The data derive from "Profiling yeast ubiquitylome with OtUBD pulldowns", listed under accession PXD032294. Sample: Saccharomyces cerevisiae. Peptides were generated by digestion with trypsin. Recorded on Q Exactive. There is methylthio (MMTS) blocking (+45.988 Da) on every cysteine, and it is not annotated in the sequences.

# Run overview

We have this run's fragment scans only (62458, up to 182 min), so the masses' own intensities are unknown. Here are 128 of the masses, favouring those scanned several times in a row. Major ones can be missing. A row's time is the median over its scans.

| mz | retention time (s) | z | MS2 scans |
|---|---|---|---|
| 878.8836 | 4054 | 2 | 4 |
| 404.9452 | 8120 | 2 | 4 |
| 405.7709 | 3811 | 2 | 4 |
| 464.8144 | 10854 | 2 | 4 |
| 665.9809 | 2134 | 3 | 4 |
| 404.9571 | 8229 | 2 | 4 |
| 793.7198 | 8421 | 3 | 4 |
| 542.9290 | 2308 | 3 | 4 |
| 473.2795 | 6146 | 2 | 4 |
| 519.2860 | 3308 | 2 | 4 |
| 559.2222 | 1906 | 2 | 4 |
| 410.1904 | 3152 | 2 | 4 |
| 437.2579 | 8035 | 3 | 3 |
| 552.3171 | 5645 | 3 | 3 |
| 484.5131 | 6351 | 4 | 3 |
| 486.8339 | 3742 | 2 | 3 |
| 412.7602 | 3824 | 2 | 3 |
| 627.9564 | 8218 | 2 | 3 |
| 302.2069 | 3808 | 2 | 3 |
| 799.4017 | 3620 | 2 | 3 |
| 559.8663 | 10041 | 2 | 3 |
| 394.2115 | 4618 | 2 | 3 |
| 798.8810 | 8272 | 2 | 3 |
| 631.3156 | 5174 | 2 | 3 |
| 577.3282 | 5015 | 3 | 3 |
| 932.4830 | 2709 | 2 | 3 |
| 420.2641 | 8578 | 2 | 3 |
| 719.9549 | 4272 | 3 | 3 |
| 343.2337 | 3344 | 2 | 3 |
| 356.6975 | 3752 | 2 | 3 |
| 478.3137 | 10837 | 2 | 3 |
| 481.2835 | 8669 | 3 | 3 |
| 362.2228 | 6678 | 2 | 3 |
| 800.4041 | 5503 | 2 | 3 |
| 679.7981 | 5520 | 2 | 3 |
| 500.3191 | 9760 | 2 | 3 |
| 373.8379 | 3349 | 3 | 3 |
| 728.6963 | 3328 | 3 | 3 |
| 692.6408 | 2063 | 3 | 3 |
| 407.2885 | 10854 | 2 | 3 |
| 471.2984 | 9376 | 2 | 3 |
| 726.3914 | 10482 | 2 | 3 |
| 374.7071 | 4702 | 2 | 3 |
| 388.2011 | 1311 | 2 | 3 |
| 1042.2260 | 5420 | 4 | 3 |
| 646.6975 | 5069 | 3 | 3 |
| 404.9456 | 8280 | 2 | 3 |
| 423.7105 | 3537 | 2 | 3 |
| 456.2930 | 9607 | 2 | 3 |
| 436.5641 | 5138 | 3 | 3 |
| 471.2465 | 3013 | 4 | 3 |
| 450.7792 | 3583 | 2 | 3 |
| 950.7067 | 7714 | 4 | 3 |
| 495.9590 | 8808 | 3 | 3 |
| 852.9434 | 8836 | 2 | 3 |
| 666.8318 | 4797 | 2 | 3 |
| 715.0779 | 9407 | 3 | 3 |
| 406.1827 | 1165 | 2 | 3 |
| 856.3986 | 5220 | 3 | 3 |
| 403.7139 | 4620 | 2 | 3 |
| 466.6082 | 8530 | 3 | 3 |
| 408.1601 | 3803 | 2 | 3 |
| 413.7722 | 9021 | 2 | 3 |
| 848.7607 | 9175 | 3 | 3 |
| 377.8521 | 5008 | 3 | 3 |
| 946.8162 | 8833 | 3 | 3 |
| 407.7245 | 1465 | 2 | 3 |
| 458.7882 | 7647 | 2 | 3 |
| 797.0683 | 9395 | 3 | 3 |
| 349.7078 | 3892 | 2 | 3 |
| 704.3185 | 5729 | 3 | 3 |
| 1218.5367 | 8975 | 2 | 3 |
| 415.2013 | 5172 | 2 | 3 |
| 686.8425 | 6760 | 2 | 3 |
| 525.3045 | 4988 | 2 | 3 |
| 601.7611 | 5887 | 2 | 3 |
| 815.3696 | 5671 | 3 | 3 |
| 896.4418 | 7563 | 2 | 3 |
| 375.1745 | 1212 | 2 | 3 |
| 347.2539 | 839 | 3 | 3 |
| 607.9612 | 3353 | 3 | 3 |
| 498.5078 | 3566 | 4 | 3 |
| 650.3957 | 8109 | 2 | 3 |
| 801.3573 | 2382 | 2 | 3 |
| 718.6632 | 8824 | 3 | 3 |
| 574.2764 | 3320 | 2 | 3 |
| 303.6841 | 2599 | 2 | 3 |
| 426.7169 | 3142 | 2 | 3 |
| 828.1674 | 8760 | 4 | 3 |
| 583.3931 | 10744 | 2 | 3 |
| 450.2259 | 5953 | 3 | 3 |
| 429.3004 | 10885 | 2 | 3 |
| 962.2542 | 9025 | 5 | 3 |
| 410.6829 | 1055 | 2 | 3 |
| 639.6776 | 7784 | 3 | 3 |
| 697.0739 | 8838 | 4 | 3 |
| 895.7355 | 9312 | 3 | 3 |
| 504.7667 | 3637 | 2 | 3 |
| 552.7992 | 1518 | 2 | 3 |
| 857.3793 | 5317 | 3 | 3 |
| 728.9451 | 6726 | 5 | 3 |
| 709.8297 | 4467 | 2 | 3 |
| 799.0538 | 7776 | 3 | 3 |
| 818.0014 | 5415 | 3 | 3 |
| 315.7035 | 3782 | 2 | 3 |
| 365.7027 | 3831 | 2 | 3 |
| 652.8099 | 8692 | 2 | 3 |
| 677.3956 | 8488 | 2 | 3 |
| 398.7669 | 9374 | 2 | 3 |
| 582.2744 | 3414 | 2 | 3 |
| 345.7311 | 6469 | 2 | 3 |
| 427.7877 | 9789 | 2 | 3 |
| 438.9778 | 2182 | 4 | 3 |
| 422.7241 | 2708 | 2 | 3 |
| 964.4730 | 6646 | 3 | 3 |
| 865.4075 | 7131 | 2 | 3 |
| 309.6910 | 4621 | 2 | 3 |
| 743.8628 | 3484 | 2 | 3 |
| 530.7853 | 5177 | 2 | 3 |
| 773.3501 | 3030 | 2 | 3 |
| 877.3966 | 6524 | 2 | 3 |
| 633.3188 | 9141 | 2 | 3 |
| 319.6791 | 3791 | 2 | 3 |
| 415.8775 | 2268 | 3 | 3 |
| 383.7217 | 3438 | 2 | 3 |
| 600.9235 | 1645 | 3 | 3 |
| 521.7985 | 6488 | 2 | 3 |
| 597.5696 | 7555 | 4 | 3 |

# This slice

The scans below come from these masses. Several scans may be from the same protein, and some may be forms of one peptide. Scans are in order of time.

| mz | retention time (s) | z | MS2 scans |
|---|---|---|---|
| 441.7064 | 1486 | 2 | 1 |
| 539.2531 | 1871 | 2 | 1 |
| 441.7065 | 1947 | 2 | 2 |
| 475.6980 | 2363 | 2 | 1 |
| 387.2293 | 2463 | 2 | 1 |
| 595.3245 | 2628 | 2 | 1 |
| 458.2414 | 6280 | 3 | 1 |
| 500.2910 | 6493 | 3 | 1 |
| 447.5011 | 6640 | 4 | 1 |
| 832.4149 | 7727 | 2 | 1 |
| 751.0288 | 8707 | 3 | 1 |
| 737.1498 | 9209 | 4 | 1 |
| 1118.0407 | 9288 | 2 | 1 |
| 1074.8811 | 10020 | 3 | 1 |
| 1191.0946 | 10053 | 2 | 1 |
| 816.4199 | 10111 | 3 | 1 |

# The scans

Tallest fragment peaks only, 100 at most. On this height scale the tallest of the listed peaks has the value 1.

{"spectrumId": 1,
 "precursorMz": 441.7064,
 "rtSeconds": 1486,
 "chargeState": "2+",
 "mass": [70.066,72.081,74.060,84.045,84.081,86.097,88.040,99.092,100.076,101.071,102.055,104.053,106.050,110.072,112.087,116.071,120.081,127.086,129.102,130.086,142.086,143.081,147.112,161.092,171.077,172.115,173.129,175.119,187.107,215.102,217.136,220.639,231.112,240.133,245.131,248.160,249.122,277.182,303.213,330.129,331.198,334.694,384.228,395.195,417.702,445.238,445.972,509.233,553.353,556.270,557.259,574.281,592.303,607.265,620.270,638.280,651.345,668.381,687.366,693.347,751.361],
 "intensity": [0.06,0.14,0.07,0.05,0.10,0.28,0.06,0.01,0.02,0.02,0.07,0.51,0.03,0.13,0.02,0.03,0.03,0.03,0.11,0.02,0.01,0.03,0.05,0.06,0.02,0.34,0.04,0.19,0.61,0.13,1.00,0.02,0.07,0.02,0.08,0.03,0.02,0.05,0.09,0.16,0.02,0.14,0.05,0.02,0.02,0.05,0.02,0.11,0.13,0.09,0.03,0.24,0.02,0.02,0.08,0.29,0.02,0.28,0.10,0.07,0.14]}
Candidate: MIENM(ox)TK (prob. 0.99)
Source protein: Fatty acid synthase subunit alpha (FAS2, P19097)
Peak identities: y1 (147.11), y2 (248.16), y3 (395.20), y4 (509.23), y5 (638.28), y6 (751.36), b2 (245.13), y1-H2O (129.10), y1-NH3 (130.09), y3-CH4SO (331.20), y4-CH4SO (445.24), y5-CH4SO (574.28), y5-H2O (620.27), y6-CH4SO (687.37), a2 (217.14), imm. T (74.06), imm. E-H2O (84.05), imm. K-NH3 (84.08), imm. L/I (86.10), imm. E (102.06), imm. M (104.05)

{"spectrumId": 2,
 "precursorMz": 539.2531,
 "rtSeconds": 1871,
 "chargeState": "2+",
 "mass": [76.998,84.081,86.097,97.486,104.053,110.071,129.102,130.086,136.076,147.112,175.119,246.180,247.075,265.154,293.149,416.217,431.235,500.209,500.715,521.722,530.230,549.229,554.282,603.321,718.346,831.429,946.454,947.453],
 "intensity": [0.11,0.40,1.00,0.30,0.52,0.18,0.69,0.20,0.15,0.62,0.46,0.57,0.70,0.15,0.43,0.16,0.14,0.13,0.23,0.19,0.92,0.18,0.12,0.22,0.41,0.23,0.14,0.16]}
Candidate: MDLDNGERK (prob. 0.99)
Source protein: Fatty acid synthase subunit alpha (FAS2, P19097)
Peak identities: y1 (147.11), y5 (603.32), y6 (718.35), y7 (831.43), y7 2+ (416.22), y8 (946.45), b2 (247.08), y1-H2O (129.10), y1-NH3 (130.09), imm. K-NH3 (84.08), imm. L/I (86.10), imm. M (104.05), y8 isotope (947.45)

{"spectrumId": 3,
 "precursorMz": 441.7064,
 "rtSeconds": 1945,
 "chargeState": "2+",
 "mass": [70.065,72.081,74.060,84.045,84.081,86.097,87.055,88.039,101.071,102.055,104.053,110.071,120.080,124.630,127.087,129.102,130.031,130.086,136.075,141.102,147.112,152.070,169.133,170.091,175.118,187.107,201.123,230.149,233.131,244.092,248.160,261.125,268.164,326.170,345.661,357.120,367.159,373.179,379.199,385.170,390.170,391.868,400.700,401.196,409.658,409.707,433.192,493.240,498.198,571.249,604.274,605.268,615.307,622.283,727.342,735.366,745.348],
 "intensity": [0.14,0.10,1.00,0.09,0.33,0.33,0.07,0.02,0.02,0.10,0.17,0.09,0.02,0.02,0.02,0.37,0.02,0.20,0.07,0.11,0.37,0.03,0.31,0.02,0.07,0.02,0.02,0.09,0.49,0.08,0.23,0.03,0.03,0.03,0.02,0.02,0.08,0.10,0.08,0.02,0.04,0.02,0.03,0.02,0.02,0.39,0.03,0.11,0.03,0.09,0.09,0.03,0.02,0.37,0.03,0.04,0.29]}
Candidate: M(ox)IENMTK (prob. 0.99)
Source protein: Fatty acid synthase subunit alpha (FAS2, P19097)
Peak identities: y1 (147.11), y2 (248.16), y3 (379.20), y4 (493.24), y5 (622.28), y6 (735.37), b2 (261.13), b3 (390.17), y1-H2O (129.10), y1-NH3 (130.09), y2-H2O (230.15), y5-H2O (604.27), b3-CH4SO (326.17), b5-CH4SO (571.25), a2 (233.13), p-CH4SO 2+ (409.71), p-NH3 2+ (433.19), imm. T (74.06), imm. E-H2O (84.05), imm. K-NH3 (84.08), imm. L/I (86.10), imm. N (87.06), imm. E (102.06), imm. M (104.05)

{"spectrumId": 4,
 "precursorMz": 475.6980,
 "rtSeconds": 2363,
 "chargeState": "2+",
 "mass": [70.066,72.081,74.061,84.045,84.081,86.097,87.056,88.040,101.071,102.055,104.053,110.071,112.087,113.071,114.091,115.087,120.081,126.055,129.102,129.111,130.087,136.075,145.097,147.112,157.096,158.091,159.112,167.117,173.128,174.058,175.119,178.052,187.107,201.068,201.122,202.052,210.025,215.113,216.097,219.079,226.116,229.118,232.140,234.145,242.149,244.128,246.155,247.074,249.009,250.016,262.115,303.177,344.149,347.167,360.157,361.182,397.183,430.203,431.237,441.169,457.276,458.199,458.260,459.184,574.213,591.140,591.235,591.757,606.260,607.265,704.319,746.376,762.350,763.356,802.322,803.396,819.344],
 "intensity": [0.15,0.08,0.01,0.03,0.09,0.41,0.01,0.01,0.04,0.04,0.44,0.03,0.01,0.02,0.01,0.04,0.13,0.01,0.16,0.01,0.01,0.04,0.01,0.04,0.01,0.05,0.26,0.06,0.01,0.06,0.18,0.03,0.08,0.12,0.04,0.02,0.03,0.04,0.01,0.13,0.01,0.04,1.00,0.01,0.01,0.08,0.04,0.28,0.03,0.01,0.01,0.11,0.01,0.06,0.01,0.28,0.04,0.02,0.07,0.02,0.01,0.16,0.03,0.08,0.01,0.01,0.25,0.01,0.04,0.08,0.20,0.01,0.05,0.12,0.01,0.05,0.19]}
Relative to scan 2, the neutral mass is about 127.11 Da lighter. Shared peaks include scan 2's b2. Shifted by that mass: scan 2's y6 to 591.24 (y5 here), y7 to 704.32 (y6 here), y8 to 819.34 (y7 here).
Candidate: MDLDN(deam)GER (prob. 0.95)
Source protein: Fatty acid synthase subunit alpha (FAS2, P19097)
Peak identities: y1 (175.12), y3 (361.18), y5 (591.24), y6 (704.32), y7 (819.34), b2 (247.07), b3 (360.16), y1-NH3 (158.09), y4-H2O (458.20), y4-NH3 (459.18), y5-NH3 (574.21), y6-NH3 2+ (344.15), y7-NH3 (802.32), a2 (219.08), internal DL-CO (201.12), internal DL (229.12), imm. E-H2O (84.05), imm. L/I (86.10), imm. D (88.04), imm. E (102.06), imm. M (104.05), imm. R-NH3 (112.09)

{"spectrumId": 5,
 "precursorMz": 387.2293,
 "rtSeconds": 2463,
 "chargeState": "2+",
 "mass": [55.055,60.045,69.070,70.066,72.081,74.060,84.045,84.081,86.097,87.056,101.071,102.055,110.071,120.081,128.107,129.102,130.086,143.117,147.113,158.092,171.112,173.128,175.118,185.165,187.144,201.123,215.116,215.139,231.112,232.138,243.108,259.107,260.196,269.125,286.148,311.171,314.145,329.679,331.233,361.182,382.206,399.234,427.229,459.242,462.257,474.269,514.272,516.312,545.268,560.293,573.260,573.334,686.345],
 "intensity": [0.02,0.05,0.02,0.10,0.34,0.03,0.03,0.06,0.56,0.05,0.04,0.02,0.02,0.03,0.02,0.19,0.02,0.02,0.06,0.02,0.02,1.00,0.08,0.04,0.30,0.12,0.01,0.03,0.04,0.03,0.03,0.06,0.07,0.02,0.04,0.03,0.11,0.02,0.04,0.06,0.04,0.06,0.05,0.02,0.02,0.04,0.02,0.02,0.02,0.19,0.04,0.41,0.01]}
Candidate: SLGGGAALK (prob. 0.99)
Source protein: Fatty acid synthase subunit alpha (FAS2, P19097)
Peak identities: y1 (147.11), y2 (260.20), y3 (331.23), y6 (516.31), y7 (573.33), b2 (201.12), y1-H2O (129.10), y1-NH3 (130.09), a1 (60.05), a2 (173.13), internal LG-CO (143.12), internal LG (171.11), internal GGGA (243.11), imm. K-NH3 (84.08), imm. L/I (86.10)

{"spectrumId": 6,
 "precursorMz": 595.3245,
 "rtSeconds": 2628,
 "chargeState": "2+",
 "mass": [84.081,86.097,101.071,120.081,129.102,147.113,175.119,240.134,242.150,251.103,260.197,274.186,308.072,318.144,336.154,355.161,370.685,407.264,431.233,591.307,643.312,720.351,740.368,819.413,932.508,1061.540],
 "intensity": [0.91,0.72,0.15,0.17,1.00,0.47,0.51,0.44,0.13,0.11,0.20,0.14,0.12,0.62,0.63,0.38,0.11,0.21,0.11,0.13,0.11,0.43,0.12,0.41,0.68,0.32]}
Candidate: KELVETSEVR (prob. 0.99)
Source protein: Fatty acid synthase subunit alpha (FAS2, P19097)
Peak identities: y1 (175.12), y2 (274.19), y5 (591.31), y6 (720.35), y7 (819.41), y8 (932.51), y9 (1061.54), b2-H2O (240.13), imm. K-NH3 (84.08), imm. L/I (86.10)

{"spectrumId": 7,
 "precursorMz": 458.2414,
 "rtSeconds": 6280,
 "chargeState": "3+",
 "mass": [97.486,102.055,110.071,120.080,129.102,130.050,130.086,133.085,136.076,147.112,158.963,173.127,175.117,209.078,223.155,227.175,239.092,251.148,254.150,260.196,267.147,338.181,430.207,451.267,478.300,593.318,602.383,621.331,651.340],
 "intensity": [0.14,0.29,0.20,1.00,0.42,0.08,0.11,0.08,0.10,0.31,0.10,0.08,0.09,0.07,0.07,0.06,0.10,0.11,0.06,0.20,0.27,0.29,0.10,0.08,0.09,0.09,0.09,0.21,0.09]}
Candidate: SLHLAEEDAFLK (prob. 0.99)
Source protein: 2-oxoglutarate dehydrogenase, mitochondrial (KGD1, P20967)
Peak identities: y1 (147.11), y2 (260.20), y4 (478.30), b3 (338.18), b4 (451.27), b6 (651.34), y1-H2O (129.10), y1-NH3 (130.09), a2 (173.13), internal LH-CO (223.16), internal LH (251.15), imm. E (102.06), imm. H (110.07), imm. F (120.08)

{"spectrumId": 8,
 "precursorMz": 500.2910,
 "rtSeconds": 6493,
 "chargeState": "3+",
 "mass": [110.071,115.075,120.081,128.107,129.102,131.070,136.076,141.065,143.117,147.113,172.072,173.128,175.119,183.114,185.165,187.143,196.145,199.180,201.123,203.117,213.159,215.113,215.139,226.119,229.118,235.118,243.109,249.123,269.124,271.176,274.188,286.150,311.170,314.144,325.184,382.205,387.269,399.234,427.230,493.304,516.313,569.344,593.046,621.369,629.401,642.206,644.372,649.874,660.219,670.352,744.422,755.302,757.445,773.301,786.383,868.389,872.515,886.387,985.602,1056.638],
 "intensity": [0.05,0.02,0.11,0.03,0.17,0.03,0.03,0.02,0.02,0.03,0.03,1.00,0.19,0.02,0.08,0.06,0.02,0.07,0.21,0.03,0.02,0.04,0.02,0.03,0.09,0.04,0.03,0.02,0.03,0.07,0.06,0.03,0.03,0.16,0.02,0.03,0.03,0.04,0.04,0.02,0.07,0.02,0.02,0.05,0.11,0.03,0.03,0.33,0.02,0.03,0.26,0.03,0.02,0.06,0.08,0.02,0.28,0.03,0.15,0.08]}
Against scan 5, this peptide measures about 725.41 Da heavier. Recurring here: that scan's b2. Shifted by that mass: scan 5's y1 to 872.52 (y7 here), y2 to 985.60 (y8 here), y3 to 1056.64 (y9 here).
Candidate: SLGGGAALKDIEIVR (prob. 0.99)
Source protein: Fatty acid synthase subunit alpha (FAS2, P19097)
Peak identities: y1 (175.12), y2 (274.19), y3 (387.27), y4 (516.31), y5 (629.40), y6 (744.42), y7 (872.52), y8 (985.60), y8 2+ (493.30), y9 (1056.64), y12 2+ (621.37), y13 2+ (649.87), b2 (201.12), b2-H2O (183.11), b10-NH3 2+ (427.23), a2 (173.13), internal GGG (172.07), internal IV-CO (185.17), internal IV (213.16), internal DI (229.12), internal GGGA (243.11)

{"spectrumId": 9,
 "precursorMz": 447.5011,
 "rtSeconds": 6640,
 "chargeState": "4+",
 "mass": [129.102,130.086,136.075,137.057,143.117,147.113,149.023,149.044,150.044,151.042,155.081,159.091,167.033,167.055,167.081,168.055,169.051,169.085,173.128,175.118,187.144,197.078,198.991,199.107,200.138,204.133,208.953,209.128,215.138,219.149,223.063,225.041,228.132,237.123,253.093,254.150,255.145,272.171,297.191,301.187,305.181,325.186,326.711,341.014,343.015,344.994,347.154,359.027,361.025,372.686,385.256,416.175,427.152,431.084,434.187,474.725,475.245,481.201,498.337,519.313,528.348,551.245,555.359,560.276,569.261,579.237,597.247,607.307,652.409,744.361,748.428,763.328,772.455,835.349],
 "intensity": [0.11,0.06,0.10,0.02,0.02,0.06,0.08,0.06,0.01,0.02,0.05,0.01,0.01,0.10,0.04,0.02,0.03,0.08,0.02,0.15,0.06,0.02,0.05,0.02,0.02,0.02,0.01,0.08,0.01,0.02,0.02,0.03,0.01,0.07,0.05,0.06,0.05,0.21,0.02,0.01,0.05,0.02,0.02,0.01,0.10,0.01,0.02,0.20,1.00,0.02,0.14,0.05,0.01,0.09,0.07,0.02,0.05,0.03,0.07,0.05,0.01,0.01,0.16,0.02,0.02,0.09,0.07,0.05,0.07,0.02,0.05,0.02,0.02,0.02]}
Candidate: HDLDKEINLGPGILPR (prob. 0.99)
Source protein: 2-oxoglutarate dehydrogenase, mitochondrial (KGD1, P20967)
Peak identities: y1 (175.12), y2 (272.17), y3 (385.26), y4 (498.34), y5 (555.36), y6 (652.41), y6 2+ (326.71), b2 (253.09), b4 (481.20), y2-NH3 (255.15), b8-NH3 2+ (474.73), internal LGPG (325.19)

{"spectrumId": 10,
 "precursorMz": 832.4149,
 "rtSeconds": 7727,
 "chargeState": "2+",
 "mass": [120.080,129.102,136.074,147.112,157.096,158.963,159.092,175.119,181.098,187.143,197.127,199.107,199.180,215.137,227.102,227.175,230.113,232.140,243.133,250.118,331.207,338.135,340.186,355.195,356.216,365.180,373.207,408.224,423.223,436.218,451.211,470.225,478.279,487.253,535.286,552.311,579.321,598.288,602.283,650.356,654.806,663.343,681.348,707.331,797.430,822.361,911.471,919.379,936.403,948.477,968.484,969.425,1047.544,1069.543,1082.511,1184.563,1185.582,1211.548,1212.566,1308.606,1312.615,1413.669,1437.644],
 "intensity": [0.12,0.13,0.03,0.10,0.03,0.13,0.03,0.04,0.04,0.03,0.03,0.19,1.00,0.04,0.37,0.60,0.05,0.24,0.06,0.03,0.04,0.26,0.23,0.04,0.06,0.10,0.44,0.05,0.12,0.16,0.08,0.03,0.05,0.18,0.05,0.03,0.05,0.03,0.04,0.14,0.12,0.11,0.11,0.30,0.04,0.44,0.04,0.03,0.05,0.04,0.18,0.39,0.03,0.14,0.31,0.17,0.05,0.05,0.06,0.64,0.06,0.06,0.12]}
Candidate: LIEPELFN(deam)GYNPEK (prob. 0.99)
Source protein: Fatty acid synthase subunit alpha (FAS2, P19097)
Peak identities: y1 (147.11), y3 (373.21), y4 (487.25), y6 (707.33), y7 (822.36), y8 (969.43), y9 (1082.51), y10 (1211.55), y11 (1308.61), y11 2+ (654.81), y12 (1437.64), b2 (227.18), b3 (356.22), y1-H2O (129.10), y3-H2O (355.20), y4-NH3 (470.23), a2 (199.18), internal EP-CO (199.11), internal IE-CO (215.14), internal EP (227.10), internal IE (243.13), internal IEP (340.19), internal PELFN(deam) (602.28), imm. F (120.08), imm. Y (136.07)

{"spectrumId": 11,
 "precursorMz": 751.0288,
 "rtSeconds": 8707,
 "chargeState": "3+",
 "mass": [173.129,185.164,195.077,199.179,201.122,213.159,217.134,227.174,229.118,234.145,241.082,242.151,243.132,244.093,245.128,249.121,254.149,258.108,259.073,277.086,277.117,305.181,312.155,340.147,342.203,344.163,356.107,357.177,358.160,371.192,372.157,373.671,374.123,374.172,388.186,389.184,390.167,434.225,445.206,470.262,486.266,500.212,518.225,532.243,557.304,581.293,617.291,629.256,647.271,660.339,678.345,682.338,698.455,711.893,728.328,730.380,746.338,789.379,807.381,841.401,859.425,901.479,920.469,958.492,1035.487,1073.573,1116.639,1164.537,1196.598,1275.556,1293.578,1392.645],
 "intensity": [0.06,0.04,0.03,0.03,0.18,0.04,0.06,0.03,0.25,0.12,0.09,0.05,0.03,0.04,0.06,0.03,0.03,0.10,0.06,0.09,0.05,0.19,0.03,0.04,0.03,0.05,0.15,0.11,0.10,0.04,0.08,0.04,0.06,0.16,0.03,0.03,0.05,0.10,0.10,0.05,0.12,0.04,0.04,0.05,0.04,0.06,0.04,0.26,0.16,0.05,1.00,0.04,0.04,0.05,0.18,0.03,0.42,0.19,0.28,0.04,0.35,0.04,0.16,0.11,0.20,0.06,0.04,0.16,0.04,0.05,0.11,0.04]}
Candidate: EM(ox)IQEVIVEEDLEPFEASK (prob. 0.99)
Source protein: Fatty acid synthase subunit alpha (FAS2, P19097)
Peak identities: y2 (234.15), y3 (305.18), y4 (434.23), y5 (581.29), y6 (678.35), y7 (807.38), y8 (920.47), y9 (1035.49), y10 (1164.54), y11 (1293.58), y12 (1392.65), b2 (277.09), b3 (390.17), b4 (518.23), b5 (647.27), b6 (746.34), b7 (859.43), b8 (958.49), y6-H2O (660.34), y7-H2O (789.38), y11-H2O (1275.56), b2-H2O (259.07), b3-H2O (372.16), b4-H2O (500.21), b5-H2O (629.26), b6-CH4SO (682.34), b6-H2O (728.33), b7-H2O (841.40), internal VI-CO (185.16), internal EV-CO (201.12), internal VI (213.16), internal PF-CO (217.13), internal EV (229.12), internal IQ (242.15), internal LE (243.13), internal PF (245.13), internal FE-CO (249.12), internal QE (258.11), internal FE (277.12), internal VEE-H2O (340.15), internal EVI (342.20), internal QEV (357.18), internal VEE (358.16), internal IQE (371.19), internal EPF (374.17), internal M(ox)IQ (389.18), internal PFEA (445.21), internal IQEV (470.26), internal PFEAS (532.24)

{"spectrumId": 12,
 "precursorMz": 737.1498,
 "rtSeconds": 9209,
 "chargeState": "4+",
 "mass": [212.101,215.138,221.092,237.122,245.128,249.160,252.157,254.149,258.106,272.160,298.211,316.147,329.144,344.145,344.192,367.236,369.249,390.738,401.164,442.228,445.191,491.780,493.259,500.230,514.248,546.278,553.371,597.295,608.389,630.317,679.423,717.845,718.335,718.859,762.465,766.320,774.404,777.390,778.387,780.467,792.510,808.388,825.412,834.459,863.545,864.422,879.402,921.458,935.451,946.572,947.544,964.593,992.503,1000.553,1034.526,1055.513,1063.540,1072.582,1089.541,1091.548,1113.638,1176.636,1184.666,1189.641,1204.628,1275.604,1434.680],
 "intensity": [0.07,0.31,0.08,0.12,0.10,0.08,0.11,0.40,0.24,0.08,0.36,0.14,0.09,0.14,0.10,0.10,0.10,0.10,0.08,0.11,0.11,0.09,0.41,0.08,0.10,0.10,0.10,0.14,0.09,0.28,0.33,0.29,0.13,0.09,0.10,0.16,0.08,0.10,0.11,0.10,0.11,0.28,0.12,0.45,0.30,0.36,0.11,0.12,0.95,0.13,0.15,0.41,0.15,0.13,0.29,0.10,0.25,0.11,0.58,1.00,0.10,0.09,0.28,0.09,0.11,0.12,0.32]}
Candidate: IAPLRGALATYGLTIDDLGVASFHGTSTK (prob. 0.99)
Source protein: Fatty acid synthase subunit alpha (FAS2, P19097)
Peak identities: y5 (493.26), y6 (630.32), y7 (777.39), y8 (864.42), y9 (935.45), y10 (1034.53), y11 (1091.55), y11 2+ (546.28), y12 (1204.63), y14 (1434.68), y14 2+ (717.85), b6 (608.39), b7 (679.42), b8 (792.51), b9 (863.55), b10 (964.59), b12 (1184.67), b10-H2O (946.57), internal LT (215.14), internal YG (221.09), internal GLT-H2O (254.15), internal GLT (272.16), internal IDD (344.15), internal DDLG (401.16), internal TIDD (445.19)

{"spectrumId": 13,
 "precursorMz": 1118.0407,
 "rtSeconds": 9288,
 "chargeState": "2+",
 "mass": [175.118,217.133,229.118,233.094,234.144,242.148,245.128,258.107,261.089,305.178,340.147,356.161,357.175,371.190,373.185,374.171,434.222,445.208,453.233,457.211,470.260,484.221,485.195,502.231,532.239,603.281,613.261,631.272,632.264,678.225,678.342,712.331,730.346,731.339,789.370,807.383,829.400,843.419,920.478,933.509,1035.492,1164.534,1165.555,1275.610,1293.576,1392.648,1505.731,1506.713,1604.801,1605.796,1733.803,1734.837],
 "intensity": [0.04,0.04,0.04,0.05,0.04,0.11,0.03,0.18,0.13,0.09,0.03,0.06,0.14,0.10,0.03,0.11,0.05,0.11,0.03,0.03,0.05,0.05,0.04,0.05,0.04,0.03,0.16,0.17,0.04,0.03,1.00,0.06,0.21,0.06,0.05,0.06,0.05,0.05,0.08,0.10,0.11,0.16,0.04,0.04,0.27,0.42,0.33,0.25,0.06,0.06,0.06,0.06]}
Relative to scan 11, this peptide measures about 16.00 Da lighter. The peaks in common include that scan's y4, y6, y7, y8, y9, y10, y11 and y12. Shifted by that mass: scan 11's b2 to 261.09, b3 to 374.17, b4 to 502.23, b5 to 631.27, b6 to 730.35.
Candidate: EMIQEVIVEEDLEPFEASK (prob. 0.99)
Source protein: Fatty acid synthase subunit alpha (FAS2, P19097)
Peak identities: y2 (234.14), y3 (305.18), y4 (434.22), y6 (678.34), y7 (807.38), y8 (920.48), y9 (1035.49), y10 (1164.53), y11 (1293.58), y12 (1392.65), y13 (1505.73), y14 (1604.80), b2 (261.09), b3 (374.17), b4 (502.23), b5 (631.27), b6 (730.35), b7 (843.42), y7-H2O (789.37), b3-H2O (356.16), b4-H2O (484.22), b5-H2O (613.26), b6-H2O (712.33), a2 (233.09), a5 (603.28), internal PF-CO (217.13), internal EV (229.12), internal IQ (242.15), internal PF (245.13), internal QE (258.11), internal QEV (357.18), internal IQE (371.19), internal MIQ (373.19), internal PFEA (445.21), internal IQEV (470.26), internal PFEAS (532.24), y14 isotope (1605.80)

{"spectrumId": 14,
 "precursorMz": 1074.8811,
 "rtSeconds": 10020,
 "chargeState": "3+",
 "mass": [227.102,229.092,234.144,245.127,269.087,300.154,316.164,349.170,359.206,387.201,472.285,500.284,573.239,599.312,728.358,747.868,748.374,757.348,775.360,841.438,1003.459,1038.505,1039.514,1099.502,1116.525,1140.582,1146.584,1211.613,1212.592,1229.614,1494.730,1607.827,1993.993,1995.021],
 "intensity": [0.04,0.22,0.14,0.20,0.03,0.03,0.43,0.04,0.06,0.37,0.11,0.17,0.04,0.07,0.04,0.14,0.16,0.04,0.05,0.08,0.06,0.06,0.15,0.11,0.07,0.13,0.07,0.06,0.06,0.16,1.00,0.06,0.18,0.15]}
Candidate: NGGLGW(kyn)DLDAIIPFAAIPEQGIELEHIDSK (prob. 0.35)
Source protein: Fatty acid synthase subunit alpha (FAS2, P19097), if the peptide is right
Peak identities: y2 (234.14), y3 (349.17), y5 (599.31), y6 (728.36), y7 (841.44), y10 (1140.58), y13 (1494.73), y13 2+ (747.87), y14 (1607.83), y18 (1993.99), b3 (229.09), b10 (1003.46), b11 (1116.53), b12 (1229.61), b11-NH3 (1099.50), b12-H2O (1211.61), b12-NH3 (1212.59), internal PE (227.10), internal PF (245.13), internal LDA (300.15), internal PFA (316.16), internal PFAA (387.20), internal PFAAI (500.28), y13 2+ isotope (748.37)

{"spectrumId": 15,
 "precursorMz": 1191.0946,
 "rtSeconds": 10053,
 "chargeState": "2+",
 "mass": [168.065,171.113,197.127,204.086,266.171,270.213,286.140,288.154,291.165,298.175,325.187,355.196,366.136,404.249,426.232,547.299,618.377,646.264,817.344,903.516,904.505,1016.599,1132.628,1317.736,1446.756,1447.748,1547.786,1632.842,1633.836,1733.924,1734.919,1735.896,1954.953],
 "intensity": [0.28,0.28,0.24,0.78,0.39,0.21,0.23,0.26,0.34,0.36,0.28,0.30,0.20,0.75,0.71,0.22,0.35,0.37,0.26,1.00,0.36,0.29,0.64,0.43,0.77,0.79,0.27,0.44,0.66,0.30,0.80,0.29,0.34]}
Candidate: TPVGACATSVESVDIGVETILSGK as its M+2 isotope (prob. 0.99)
Source protein: Fatty acid synthase subunit alpha (FAS2, P19097)
Peak identities: y3 (291.17), y4 (404.25), y6 (618.38), y9 (903.52), y10 (1016.60), y13 (1317.74), y14 (1446.76), y16 (1632.84), y17 (1733.92), b3 (298.18), b4 (355.20), b5 (426.23), b7 (646.26), a2 (171.11), internal PV (197.13), internal DIG (286.14), internal TSV (288.15), internal PVGA (325.19), y14 isotope (1447.75), y16 isotope (1633.84), y17 isotope (1734.92)

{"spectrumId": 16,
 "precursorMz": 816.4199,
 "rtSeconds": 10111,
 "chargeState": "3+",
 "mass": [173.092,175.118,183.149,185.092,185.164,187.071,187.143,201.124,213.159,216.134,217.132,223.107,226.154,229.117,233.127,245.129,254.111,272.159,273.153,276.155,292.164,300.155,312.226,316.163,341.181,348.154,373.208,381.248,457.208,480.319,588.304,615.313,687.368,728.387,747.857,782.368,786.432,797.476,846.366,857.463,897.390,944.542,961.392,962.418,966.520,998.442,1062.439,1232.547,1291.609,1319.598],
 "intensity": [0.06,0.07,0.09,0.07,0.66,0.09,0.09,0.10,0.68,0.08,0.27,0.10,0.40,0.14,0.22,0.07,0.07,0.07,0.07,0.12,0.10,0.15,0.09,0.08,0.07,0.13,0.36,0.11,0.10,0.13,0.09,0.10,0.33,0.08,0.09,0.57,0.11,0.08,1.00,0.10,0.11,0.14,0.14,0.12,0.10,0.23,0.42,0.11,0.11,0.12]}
Candidate: VLVSVVEAFIASGITDPYEM(ox)YK (prob. 0.90)
Source protein: Fatty acid synthase subunit alpha (FAS2, P19097)
Peak identities: y3 (457.21), y6 (846.37), y7 (961.39), y8 (1062.44), y10 (1232.55), b2 (213.16), b3 (312.23), b8 (797.48), b9 (944.54), y2-H2O (292.16), y6-CH4SO (782.37), y7-CH4SO (897.39), y8-CH4SO (998.44), b4-H2O (381.25), b5-H2O (480.32), a2 (185.16), internal VE-CO (201.12), internal VE (229.12), internal IAS (272.16), internal VEA (300.16), internal EAF (348.15)

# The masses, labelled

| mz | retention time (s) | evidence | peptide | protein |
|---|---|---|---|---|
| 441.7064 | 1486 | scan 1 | MIENM(ox)TK | FAS2 |
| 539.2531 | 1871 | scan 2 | MDLDNGERK | FAS2 |
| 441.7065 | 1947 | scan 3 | M(ox)IENMTK | FAS2 |
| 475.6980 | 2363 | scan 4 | MDLDN(deam)GER | FAS2 |
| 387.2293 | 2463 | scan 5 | SLGGGAALK | FAS2 |
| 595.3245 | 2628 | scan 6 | KELVETSEVR | FAS2 |
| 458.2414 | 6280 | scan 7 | SLHLAEEDAFLK | KGD1 |
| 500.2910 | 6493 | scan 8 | SLGGGAALKDIEIVR | FAS2 |
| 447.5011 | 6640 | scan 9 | HDLDKEINLGPGILPR | KGD1 |
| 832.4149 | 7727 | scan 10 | LIEPELFN(deam)GYNPEK | FAS2 |
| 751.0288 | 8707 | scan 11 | EM(ox)IQEVIVEEDLEPFEASK | FAS2 |
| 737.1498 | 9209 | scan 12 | IAPLRGALATYGLTIDDLGVASFHGTSTK | FAS2 |
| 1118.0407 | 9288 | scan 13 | EMIQEVIVEEDLEPFEASK | FAS2 |
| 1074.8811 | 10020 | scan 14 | NGGLGW(kyn)DLDAIIPFAAIPEQGIELEHIDSK (only a guess) | FAS2, if the peptide is right |
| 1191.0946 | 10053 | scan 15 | TPVGACATSVESVDIGVETILSGK as its M+2 isotope | FAS2 |
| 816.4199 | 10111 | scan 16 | VLVSVVEAFIASGITDPYEM(ox)YK | FAS2 |

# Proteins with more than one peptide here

- Scans 1, 2, 3, 4, 5, 6, 8, 10, 11, 12, 13, 15 and 16: 11 peptides of Fatty acid synthase subunit alpha (FAS2, P19097). These scans cover residues 352-360, 945-954, 1105-1118, 1120-1138, 1215-1236, 1300-1323, 1519-1547, 1755-1761 and 1827-1841 of its 1887 residues. Scan 14 may belong here too.
- Scans 7 and 9: 2 peptides of 2-oxoglutarate dehydrogenase, mitochondrial (KGD1, P20967). These scans cover residues 171-186 and 997-1008 of its 1014 residues.